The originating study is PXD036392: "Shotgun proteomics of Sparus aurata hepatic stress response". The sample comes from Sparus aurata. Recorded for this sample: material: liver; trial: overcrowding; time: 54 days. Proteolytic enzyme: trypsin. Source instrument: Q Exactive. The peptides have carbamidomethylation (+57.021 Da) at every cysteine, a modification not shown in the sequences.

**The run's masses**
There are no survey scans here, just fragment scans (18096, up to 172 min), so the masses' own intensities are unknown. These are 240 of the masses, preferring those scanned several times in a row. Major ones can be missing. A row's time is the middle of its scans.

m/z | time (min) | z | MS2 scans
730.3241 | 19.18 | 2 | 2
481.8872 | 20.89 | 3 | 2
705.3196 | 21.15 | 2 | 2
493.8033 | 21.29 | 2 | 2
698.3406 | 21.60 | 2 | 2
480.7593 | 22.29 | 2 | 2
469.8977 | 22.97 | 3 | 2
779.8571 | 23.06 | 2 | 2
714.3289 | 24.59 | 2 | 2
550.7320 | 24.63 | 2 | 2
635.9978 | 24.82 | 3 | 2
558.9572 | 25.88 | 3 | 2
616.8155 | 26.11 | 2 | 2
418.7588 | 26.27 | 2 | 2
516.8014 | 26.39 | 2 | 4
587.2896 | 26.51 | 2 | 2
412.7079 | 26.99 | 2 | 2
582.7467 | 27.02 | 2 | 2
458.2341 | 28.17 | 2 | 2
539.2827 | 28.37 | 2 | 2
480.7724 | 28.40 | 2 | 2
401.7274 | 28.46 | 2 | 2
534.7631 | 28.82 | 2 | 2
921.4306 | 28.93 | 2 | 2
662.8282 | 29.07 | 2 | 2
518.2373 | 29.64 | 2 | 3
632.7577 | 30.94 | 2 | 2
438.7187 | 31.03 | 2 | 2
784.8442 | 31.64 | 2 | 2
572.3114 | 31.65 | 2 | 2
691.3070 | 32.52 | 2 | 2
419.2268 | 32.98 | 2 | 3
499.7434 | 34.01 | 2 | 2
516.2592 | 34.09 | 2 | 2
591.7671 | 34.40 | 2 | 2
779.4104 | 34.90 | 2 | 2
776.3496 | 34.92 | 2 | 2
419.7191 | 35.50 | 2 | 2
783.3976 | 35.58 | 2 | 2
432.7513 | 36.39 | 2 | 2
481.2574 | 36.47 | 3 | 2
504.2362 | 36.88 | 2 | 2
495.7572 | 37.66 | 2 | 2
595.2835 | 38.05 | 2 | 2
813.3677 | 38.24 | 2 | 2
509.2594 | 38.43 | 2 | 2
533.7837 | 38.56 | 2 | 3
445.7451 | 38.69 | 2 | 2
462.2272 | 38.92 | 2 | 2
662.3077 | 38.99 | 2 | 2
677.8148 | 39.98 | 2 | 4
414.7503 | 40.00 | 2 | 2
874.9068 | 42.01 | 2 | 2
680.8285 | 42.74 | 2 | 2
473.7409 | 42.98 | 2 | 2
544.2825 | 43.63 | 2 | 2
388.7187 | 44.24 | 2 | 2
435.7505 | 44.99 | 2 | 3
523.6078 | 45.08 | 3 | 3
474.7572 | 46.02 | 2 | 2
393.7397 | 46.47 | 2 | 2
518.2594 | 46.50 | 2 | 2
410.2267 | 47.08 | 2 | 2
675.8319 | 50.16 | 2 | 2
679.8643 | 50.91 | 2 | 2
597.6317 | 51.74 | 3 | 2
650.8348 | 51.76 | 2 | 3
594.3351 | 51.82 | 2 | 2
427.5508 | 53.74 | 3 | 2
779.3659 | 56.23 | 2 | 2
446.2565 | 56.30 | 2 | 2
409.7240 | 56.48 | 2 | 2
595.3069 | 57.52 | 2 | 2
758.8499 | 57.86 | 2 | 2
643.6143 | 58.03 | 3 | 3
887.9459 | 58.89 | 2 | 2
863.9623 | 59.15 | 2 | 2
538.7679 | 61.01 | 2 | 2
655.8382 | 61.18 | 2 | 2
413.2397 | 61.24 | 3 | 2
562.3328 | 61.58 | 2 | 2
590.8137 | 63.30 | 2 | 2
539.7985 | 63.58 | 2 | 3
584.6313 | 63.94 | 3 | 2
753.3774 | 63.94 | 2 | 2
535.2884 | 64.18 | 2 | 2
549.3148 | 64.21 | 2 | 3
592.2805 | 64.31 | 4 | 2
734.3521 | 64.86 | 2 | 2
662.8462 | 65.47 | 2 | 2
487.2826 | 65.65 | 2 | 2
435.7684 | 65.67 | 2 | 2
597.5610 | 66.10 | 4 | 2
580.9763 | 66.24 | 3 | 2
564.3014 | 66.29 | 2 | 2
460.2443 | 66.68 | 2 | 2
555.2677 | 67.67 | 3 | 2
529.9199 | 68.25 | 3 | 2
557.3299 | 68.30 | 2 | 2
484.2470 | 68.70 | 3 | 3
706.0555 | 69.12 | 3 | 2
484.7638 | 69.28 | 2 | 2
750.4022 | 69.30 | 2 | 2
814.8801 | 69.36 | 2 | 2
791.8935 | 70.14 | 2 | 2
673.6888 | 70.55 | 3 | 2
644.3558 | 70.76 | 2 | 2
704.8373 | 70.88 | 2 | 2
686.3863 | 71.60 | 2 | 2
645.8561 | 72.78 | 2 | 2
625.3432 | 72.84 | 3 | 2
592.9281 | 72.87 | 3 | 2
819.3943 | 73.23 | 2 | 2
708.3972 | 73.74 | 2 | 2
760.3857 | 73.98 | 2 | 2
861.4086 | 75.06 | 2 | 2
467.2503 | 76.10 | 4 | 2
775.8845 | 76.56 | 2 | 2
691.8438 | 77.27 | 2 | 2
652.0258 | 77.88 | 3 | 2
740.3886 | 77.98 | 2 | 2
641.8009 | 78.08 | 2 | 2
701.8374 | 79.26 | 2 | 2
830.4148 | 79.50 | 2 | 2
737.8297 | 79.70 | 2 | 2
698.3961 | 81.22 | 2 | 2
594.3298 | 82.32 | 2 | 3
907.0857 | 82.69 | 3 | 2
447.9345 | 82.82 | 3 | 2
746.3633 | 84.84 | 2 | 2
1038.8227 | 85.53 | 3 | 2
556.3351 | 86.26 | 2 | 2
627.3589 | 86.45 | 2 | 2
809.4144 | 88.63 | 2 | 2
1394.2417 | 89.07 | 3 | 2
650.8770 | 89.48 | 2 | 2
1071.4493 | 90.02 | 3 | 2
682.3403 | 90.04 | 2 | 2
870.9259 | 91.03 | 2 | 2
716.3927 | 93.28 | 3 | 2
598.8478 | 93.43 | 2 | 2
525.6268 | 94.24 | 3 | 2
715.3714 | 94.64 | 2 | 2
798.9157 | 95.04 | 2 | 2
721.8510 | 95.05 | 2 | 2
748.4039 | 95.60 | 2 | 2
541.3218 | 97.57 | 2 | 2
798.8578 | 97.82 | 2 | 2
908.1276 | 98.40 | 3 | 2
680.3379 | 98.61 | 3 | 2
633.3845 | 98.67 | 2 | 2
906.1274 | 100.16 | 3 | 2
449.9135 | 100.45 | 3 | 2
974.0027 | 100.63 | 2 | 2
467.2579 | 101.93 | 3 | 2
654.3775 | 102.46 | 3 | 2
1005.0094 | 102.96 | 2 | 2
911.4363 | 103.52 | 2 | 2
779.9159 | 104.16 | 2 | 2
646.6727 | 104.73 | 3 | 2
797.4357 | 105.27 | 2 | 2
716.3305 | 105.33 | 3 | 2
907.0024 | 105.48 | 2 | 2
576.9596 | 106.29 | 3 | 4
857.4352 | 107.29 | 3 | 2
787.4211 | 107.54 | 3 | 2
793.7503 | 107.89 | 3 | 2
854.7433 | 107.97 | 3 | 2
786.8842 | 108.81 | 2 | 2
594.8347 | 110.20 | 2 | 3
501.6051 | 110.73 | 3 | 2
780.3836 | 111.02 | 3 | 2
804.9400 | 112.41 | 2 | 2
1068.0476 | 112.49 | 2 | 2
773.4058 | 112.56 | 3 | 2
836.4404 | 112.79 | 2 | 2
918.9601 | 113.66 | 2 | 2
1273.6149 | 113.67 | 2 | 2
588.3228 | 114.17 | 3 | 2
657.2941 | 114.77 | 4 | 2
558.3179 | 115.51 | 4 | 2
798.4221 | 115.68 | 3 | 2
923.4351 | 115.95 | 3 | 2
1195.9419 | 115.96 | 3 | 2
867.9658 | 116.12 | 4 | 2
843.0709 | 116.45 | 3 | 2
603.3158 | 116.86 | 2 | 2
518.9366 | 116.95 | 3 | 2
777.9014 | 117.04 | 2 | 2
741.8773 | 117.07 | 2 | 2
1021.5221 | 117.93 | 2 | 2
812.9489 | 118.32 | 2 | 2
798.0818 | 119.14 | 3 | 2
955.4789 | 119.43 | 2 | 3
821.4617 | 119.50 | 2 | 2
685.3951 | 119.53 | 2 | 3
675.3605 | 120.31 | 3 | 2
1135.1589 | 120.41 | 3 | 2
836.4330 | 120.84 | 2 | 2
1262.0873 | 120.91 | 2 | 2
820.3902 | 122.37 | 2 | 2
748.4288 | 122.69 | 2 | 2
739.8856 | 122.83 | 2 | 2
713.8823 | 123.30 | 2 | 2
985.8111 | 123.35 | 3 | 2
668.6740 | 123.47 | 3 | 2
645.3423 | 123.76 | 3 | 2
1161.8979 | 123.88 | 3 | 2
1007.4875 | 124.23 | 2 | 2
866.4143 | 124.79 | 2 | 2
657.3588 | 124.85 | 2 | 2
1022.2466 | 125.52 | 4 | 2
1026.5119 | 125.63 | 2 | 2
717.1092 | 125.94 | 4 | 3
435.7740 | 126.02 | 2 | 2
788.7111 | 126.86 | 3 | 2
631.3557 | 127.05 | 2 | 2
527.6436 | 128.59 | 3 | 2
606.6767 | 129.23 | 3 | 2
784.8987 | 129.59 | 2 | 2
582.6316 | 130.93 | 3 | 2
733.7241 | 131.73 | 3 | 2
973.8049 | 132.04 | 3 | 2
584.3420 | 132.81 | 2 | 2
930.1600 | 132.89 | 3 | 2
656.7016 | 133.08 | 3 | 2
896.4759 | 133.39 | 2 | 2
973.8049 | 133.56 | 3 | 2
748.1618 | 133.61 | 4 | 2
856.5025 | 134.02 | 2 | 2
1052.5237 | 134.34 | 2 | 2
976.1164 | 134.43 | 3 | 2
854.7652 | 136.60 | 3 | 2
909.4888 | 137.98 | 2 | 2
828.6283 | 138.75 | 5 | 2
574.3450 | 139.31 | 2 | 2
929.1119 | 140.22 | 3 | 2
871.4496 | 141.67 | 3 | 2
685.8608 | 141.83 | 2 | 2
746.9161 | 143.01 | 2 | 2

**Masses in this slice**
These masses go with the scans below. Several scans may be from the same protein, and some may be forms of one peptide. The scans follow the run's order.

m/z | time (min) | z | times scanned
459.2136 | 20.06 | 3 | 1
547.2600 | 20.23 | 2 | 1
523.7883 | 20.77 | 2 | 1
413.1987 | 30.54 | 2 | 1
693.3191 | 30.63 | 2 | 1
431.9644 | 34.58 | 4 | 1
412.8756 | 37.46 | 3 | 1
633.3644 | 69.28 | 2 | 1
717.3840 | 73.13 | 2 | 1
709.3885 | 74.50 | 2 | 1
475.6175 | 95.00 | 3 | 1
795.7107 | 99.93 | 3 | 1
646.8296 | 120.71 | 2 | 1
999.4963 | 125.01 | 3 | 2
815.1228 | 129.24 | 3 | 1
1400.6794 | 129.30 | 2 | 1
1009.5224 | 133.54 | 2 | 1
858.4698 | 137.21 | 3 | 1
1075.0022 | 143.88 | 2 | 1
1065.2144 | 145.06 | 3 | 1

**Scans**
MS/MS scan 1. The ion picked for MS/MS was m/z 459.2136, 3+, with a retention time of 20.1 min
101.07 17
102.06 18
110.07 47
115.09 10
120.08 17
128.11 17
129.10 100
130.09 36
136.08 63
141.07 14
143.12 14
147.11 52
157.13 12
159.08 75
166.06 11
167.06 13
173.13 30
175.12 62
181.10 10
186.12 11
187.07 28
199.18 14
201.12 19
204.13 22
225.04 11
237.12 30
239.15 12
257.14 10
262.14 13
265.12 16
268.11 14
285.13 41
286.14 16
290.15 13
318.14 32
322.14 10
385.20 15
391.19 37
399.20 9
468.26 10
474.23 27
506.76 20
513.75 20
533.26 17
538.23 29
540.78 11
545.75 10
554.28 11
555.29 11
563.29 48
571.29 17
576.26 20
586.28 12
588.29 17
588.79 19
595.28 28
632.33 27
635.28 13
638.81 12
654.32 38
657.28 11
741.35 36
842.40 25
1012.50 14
Assigned peaks: y1+ = 175.12, y2+ = 290.15, y3+ = 391.19, y4+ = 538.23, y5+ = 635.28, y5++ = 318.14, y9++ = 545.75, y10++ = 595.28, b2+ = 187.07, b6+ = 654.32, b7+ = 741.35, y4-CH4SO+ = 474.23, y5-CH4SO+ = 571.29, y5-CH4SO++ = 286.14, y9-CH4SO++ = 513.75, y10-CH4SO++ = 563.29, y10-H2O++ = 586.28, a2+ = 159.08, int VRPD = 468.26
ID: DAVRPDSPM[+15.9949]TDR (confident)
Another precursor seems to contribute: VTYGIGKEEHDK (3+), giving y1+ = 147.11, b2+ = 201.12, y2+ = 262.14, y3+ = 399.20, y5+ = 657.28, y7+ = 842.40, y9+ = 1012.50

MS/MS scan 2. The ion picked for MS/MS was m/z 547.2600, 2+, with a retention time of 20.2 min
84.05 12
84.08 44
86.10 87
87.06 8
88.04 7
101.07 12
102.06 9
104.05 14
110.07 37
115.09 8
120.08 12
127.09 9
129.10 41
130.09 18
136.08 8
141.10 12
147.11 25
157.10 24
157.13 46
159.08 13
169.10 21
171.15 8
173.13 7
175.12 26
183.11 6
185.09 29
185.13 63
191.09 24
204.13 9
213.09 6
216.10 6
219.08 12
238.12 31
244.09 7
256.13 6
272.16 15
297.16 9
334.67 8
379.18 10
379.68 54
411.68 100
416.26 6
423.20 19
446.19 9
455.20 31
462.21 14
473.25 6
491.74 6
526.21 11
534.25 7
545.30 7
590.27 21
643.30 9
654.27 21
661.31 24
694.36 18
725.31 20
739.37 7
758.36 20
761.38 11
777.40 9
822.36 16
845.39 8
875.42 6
Assigned peaks: y1+ = 175.12, y3+ = 379.18, y4+ = 526.21, y5+ = 654.27, y6+ = 725.31, y7+ = 822.36, y7++ = 411.68, y8++ = 455.20, b2+ = 185.13, b3+ = 272.16, y4-CH4SO+ = 462.21, y5-CH4SO+ = 590.27, y6-CH4SO+ = 661.31, y7-CH4SO+ = 758.36, y7-CH4SO++ = 379.68, y8-CH4SO+ = 845.39, y8-CH4SO++ = 423.20, y8-H2O++ = 446.19, a2+ = 157.13, int ASP-H2O = 238.12, int ASP = 256.13, int PAQ = 297.16, immonium Q-NH3 = 84.05, immonium L/I = 86.10, immonium Q = 101.07, immonium M = 104.05
ID: LASPAQM[+15.9949]GM[+15.9949]R (confident)

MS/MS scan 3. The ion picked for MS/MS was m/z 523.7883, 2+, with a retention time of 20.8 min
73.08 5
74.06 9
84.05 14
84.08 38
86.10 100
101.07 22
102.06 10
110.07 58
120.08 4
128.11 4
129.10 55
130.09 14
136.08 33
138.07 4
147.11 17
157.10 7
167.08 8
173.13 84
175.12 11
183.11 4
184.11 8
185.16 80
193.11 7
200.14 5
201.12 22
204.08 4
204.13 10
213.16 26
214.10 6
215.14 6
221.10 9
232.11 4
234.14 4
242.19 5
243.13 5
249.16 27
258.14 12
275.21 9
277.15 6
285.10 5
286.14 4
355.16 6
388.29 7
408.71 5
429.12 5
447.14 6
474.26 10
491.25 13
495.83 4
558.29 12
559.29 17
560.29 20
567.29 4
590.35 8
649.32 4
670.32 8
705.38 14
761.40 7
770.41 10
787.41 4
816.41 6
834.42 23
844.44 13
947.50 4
Assigned peaks: y1+ = 147.11, y2+ = 275.21, y3+ = 388.29, y5+ = 590.35, y6+ = 705.38, y7+ = 834.42, y8+ = 947.50, y8++ = 474.26, b2+ = 213.16, y1-H2O+ = 129.10, y1-NH3+ = 130.09, y7-H2O+ = 816.41, y7-H2O++ = 408.71, a2+ = 185.16, int EDSD = 447.14, immonium E-H2O = 84.05, immonium K-NH3 = 84.08, immonium L/I = 86.10, immonium E = 102.06
ID: VLEDSDLKK (fairly confident)

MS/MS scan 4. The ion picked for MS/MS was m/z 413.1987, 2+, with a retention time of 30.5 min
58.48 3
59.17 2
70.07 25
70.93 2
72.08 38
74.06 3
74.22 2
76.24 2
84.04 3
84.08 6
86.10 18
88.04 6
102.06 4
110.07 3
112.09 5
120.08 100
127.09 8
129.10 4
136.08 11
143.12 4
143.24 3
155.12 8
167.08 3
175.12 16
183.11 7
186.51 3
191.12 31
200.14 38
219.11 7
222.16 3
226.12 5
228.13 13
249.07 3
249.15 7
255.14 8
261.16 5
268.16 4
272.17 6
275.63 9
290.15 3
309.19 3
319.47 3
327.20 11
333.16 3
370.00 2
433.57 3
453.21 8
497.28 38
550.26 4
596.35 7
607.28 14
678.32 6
Assigned peaks: y1+ = 175.12, y2+ = 290.15, y3+ = 453.21, y4+ = 550.26, y4++ = 275.63, y5+ = 607.28, y6+ = 678.32, b2+ = 219.11, a2+ = 191.12, int AGP = 226.12, immonium P = 70.07, immonium D = 88.04, immonium R-NH3 = 112.09, immonium F = 120.08, immonium Y = 136.08
ID: FAGPYDR (confident)

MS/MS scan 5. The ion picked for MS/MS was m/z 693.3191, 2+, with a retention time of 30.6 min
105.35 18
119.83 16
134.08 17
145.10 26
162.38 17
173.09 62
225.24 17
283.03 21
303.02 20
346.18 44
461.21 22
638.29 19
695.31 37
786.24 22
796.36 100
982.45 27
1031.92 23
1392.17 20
Assigned peaks: y3+ = 346.18, y4+ = 461.21, y6+ = 695.31, y7+ = 796.36, y9+ = 982.45, b2+ = 173.09, a2+ = 145.10
ID: TASGSSVTSFDGNR (fairly confident)

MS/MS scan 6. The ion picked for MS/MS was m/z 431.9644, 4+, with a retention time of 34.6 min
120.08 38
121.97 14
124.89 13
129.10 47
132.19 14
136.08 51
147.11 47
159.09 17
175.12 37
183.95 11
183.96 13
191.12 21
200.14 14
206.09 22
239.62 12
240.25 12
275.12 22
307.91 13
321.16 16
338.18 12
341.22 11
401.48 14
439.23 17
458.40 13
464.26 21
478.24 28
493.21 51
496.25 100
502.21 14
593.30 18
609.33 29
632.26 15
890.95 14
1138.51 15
Assigned peaks: y1+ = 175.12, y2+ = 338.18, y3+ = 439.23, y4+ = 496.25, y5+ = 609.33, b8++ = 502.21, y2-NH3+ = 321.16, y4-H2O+ = 478.24, y4-H2O++ = 239.62, b8-H2O++ = 493.21, int HH = 275.12, immonium Y = 136.08
ID: EEIHHNQDLIGTYR (fairly confident)

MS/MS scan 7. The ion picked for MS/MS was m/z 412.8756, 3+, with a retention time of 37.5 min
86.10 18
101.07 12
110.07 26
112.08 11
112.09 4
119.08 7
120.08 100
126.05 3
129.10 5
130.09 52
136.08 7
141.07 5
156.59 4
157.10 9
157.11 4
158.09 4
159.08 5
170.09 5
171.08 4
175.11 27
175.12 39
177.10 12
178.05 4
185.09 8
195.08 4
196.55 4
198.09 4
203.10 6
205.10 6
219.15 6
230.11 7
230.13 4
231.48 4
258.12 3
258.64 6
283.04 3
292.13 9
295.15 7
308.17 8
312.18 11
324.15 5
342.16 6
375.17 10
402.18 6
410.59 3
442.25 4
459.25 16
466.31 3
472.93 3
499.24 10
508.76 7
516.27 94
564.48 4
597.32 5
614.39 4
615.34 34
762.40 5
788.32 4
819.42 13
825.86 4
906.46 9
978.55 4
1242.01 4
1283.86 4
Assigned peaks: y1+ = 175.12, y2+ = 312.18, y2++ = 156.59, y3+ = 459.25, y3++ = 230.13, y4+ = 516.27, y4++ = 258.64, y5+ = 615.34, y5++ = 308.17, y6+ = 762.40, y7+ = 819.42, y8+ = 906.46, b2+ = 203.10, y1-H2O+ = 157.11, y1-NH3+ = 158.09, y2-NH3+ = 295.15, y4-NH3+ = 499.24, y9-H2O++ = 508.76, b2-H2O+ = 185.09, a2+ = 175.11, int VG-CO = 129.10, int VG = 157.10, int GF-CO = 177.10, int GF = 205.10, int TQ = 230.11, int SGF = 292.13, int GFH = 342.16, immonium Q = 101.07, immonium H = 110.07, immonium R-NH3 = 112.09, immonium F = 120.08
ID: TTQSGFVGFHR (confident)

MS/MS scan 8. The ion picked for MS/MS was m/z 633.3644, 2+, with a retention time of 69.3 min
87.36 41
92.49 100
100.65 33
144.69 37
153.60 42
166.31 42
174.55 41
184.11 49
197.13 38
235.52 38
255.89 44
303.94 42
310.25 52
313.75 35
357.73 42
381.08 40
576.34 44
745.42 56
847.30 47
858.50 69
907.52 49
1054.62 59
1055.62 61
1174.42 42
Assigned peaks: y7+ = 745.42, y8+ = 858.50, y10+ = 1054.62, y11++ = 576.34, a2+ = 184.11, y10+ isotope = 1055.62
ID: NPPVLIPSSVSR (fairly confident)

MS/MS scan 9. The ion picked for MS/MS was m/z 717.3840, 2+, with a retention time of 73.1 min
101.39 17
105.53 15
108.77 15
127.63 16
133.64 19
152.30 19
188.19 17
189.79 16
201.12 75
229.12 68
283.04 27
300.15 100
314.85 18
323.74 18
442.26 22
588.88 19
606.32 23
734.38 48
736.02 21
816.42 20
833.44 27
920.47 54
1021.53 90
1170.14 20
Assigned peaks: y6+ = 606.32, y7+ = 734.38, y8+ = 833.44, y9+ = 920.47, y10+ = 1021.53, b2+ = 229.12, b3+ = 300.15, y8-NH3+ = 816.42, a2+ = 201.12
ID: DIALTSVQSSVSAR (confident)

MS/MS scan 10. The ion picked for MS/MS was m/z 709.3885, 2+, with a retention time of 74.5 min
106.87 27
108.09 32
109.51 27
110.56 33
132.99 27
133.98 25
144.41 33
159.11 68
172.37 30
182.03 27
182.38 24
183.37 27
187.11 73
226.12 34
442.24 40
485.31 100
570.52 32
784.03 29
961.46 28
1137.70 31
Assigned peaks: y4+ = 485.31, b2+ = 187.11, a2+ = 159.11
ID: SVLQQDVYPQIK (tentative)

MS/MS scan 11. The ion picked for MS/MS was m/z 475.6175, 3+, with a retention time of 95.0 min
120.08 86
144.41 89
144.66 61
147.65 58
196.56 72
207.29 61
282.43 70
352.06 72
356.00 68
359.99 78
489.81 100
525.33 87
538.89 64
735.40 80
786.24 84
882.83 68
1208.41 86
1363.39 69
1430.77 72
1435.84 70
Assigned peaks: y8++ = 489.81, y9++ = 525.33, immonium F = 120.08
ID: VEFAPLNIPLRR (tentative)

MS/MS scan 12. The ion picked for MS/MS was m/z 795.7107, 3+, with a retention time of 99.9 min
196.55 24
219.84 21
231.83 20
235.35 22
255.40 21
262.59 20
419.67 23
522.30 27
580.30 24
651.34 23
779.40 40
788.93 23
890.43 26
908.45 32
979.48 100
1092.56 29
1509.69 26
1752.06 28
Assigned peaks: y4+ = 522.30, y5+ = 651.34, y6+ = 779.40, y7+ = 908.45, y8+ = 979.48, y9+ = 1092.56, y7-H2O+ = 890.43
ID: MTGQNEGFTAQQLAEQETFVR (fairly confident)

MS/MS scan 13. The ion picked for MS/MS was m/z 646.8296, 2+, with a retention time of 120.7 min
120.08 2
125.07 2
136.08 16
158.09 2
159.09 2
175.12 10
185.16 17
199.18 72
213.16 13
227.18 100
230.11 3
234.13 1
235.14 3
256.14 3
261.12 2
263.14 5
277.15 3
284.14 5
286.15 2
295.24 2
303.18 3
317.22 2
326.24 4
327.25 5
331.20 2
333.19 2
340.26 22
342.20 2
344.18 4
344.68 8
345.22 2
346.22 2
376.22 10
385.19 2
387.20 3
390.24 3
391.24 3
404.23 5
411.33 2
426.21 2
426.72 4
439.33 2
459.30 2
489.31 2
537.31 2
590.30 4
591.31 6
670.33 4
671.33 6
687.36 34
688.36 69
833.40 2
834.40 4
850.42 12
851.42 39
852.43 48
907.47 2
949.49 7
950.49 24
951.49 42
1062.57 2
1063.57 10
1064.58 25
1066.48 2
Assigned peaks: y2+ = 333.19, y3+ = 404.23, y9+ = 1066.48, b2+ = 227.18, b3+ = 342.20, y3-NH3+ = 387.20, a2+ = 199.18, immonium F = 120.08, immonium W = 159.09
ID: ILDVDFDAAWK (fairly confident)

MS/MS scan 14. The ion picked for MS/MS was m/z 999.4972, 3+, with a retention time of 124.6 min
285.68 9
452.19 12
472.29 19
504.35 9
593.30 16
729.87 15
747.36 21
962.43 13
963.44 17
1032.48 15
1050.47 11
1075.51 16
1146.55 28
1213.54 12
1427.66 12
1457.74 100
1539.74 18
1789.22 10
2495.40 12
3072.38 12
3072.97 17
Assigned peaks: y4+ = 472.29, y8+ = 962.43, y9+ = 1075.51, y10+ = 1146.55, y13+ = 1457.74, b4+ = 452.19, b9+ = 963.44, b10+ = 1050.47, b11+ = 1213.54, b14+ = 1539.74, b10-H2O+ = 1032.48
ID: ADHQPLTEASYVNIPTIALCNTDSPLR (fairly confident)

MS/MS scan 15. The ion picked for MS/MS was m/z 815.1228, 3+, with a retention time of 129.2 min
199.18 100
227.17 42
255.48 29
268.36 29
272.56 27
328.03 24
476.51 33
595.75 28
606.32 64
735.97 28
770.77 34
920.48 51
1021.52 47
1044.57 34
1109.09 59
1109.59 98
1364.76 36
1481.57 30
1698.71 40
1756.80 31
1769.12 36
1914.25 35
Against scan 9, this peptide measures about 1009.59 Da heavier. Recurring here: scan 9's y6+, y9+ and y10+.
Assigned peaks: y6+ = 606.32, y9+ = 920.48, y10+ = 1021.52, y20++ = 1044.57, y21++ = 1109.09, b2+ = 227.17, a2+ = 199.18, y21++ isotope = 1109.59
ID: LIEAVTNLRDIALTSVQSSVSAR (tentative)

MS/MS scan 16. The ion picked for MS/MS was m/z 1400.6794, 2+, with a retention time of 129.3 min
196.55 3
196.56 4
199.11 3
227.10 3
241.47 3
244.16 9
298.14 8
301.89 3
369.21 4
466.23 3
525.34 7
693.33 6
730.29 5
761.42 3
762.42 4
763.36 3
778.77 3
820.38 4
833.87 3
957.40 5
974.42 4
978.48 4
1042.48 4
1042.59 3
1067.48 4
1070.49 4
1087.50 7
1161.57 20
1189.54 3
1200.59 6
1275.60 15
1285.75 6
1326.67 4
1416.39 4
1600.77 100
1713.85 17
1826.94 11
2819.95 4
Assigned peaks: y6+ = 693.33, y11+ = 1161.57, y12+ = 1275.60, y15+ = 1600.77, y16+ = 1713.85, y17+ = 1826.94, b9+ = 974.42, b10+ = 1087.50, b11+ = 1200.59, b9-NH3+ = 957.40
ID: MGLSNQDEVLLPLDNPSGNITGTVCR (tentative)

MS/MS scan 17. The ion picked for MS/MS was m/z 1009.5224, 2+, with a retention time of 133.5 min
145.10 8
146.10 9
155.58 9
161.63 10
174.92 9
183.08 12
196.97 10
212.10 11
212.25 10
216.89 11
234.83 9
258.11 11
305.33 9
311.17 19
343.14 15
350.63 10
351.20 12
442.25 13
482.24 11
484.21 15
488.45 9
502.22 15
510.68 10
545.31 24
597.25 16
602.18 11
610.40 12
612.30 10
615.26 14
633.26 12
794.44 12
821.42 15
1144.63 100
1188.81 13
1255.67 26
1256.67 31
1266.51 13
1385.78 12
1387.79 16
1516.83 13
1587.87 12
Assigned peaks: y3+ = 351.20, y7+ = 821.42, y10+ = 1144.63, y12+ = 1385.78, y13+ = 1516.83, y14+ = 1587.87, y14++ = 794.44, b7+ = 502.22, b8+ = 633.26, y11-NH3+ = 1255.67, b7-H2O+ = 484.21, b8-H2O+ = 615.26, y11-NH3+ isotope = 1256.67
ID: AGGSASAMLQPLLDNQIGFK (fairly confident)

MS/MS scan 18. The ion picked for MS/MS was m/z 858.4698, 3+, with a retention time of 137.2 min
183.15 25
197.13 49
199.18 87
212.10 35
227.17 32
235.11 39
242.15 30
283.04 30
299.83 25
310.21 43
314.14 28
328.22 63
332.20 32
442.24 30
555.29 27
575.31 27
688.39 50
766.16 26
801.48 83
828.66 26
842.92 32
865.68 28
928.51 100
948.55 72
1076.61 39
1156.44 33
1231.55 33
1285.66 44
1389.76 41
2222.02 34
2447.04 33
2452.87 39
Assigned peaks: y5+ = 575.31, y6+ = 688.39, y7+ = 801.48, y8+ = 948.55, y9+ = 1076.61, y12+ = 1389.76, b2+ = 227.17, b3+ = 328.22, b3-H2O+ = 310.21, a2+ = 199.18, int QI = 242.15, int QNA = 314.14
ID: IITITGTQDQIQNAQFLLQNSVK (fairly confident)

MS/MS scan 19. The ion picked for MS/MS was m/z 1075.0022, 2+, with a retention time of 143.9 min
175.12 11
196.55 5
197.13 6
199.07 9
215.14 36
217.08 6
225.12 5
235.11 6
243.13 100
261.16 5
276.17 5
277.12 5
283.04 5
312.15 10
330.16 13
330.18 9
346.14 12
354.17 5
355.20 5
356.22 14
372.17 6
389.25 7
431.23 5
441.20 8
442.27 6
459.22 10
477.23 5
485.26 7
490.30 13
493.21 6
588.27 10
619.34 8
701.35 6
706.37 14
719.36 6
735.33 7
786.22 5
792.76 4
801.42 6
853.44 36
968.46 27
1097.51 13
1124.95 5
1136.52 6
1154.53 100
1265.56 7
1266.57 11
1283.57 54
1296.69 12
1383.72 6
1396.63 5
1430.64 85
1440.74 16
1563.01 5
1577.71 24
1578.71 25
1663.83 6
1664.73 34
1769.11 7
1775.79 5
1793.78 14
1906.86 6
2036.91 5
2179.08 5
Assigned peaks: y1+ = 175.12, y2+ = 276.17, y3+ = 389.25, y4+ = 490.30, y5+ = 619.34, y6+ = 706.37, y7+ = 853.44, y8+ = 968.46, y9+ = 1097.51, y10+ = 1154.53, y11+ = 1283.57, y12+ = 1430.64, y13+ = 1577.71, y14+ = 1664.73, y15+ = 1793.78, y16+ = 1906.86, b2+ = 243.13, b3+ = 356.22, b4+ = 485.26, b6+ = 719.36, y10-H2O+ = 1136.52, y11-H2O+ = 1265.56, b2-H2O+ = 225.12, b6-H2O+ = 701.35, a2+ = 215.14, int ES-H2O = 199.07, int ES = 217.08, int SF = 235.11, int FE = 277.12, int IES-H2O = 312.15, int IES = 330.16, int EIE-H2O = 354.17, int EIE = 372.17, int IESF = 477.23, y11-H2O+ isotope = 1266.57, y13+ isotope = 1578.71
ID: IEIESFFEGEDFSETLTR (confident)

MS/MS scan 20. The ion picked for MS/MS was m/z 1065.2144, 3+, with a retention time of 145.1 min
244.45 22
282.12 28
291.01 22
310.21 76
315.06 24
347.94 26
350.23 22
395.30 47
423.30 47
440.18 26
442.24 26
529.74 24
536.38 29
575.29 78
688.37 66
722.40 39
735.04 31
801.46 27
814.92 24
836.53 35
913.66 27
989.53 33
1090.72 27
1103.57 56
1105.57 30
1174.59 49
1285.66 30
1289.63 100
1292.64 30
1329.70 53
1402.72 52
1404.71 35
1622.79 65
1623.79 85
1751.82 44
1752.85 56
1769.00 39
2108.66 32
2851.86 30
Assigned peaks: y5+ = 575.29, y6+ = 688.37, y7+ = 801.46, y9+ = 989.53, y10+ = 1103.57, y11+ = 1174.59, y12+ = 1289.63, y13+ = 1402.72, y15+ = 1622.79, y16+ = 1751.82, b3+ = 310.21, b4+ = 423.30, b5+ = 536.38, b9+ = 836.53, b13+ = 1329.70, a4+ = 395.30, int GSH = 282.12, y15+ isotope = 1623.79
ID: IPVLIGSGVTYDNIEGYLDANGMIIGSHFK (confident)

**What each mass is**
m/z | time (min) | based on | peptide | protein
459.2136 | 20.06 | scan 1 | DAVRPDSPM[+15.9949]TDR | TTC38
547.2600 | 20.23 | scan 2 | LASPAQM[+15.9949]GM[+15.9949]R | CTRB2
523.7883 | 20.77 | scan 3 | VLEDSDLKK | HSPA5
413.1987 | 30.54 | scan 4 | FAGPYDR | uox
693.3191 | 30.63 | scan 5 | TASGSSVTSFDGNR | NDRG1
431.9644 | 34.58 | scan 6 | EEIHHNQDLIGTYR | NDRG1
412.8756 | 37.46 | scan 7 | TTQSGFVGFHR | uox
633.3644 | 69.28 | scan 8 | NPPVLIPSSVSR | Complement component 5 (A0A671TKG8)
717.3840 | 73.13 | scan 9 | DIALTSVQSSVSAR | B box-type domain-containing protein (A0A671UPJ7)
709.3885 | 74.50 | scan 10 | SVLQQDVYPQIK (uncertain) | AGL, if the peptide is right
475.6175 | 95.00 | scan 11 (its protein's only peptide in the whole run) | VEFAPLNIPLRR (uncertain) | mogat3a, if the peptide is right (rests on one peptide)
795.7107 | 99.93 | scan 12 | MTGQNEGFTAQQLAEQETFVR | ENDOU
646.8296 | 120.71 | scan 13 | ILDVDFDAAWK | uox
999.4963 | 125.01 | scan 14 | ADHQPLTEASYVNIPTIALCNTDSPLR | rpsa
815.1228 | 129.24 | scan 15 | LIEAVTNLRDIALTSVQSSVSAR (uncertain) | B box-type domain-containing protein (A0A671UPJ7), if the peptide is right
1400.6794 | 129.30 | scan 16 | MGLSNQDEVLLPLDNPSGNITGTVCR (uncertain) | uox, if the peptide is right
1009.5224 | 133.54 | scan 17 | AGGSASAMLQPLLDNQIGFK | PSMB1
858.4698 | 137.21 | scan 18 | IITITGTQDQIQNAQFLLQNSVK | HNRNPK
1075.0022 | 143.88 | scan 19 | IEIESFFEGEDFSETLTR | HSPA5
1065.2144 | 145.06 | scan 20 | IPVLIGSGVTYDNIEGYLDANGMIIGSHFK | Zgc:162297 (A0A671U2T2)

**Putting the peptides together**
- Scans 3 and 19: 2 peptides of Endoplasmic reticulum chaperone BIP (HSPA5, A0A671V0X6). These scans cover residues 313-330 and 351-359 of its 662 residues.
- Scans 4, 7 and 13: 3 peptides of Uricase (uox, A0A671YRD6). These scans cover residues 160-170, 197-207 and 217-223 of its 299 residues. Scan 16 may belong here too.
- Scans 5 and 6: 2 peptides of N-myc downstream regulated 1a (NDRG1, A0A671YEM3). These scans cover residues 196-209 and 325-338 of its 397 residues.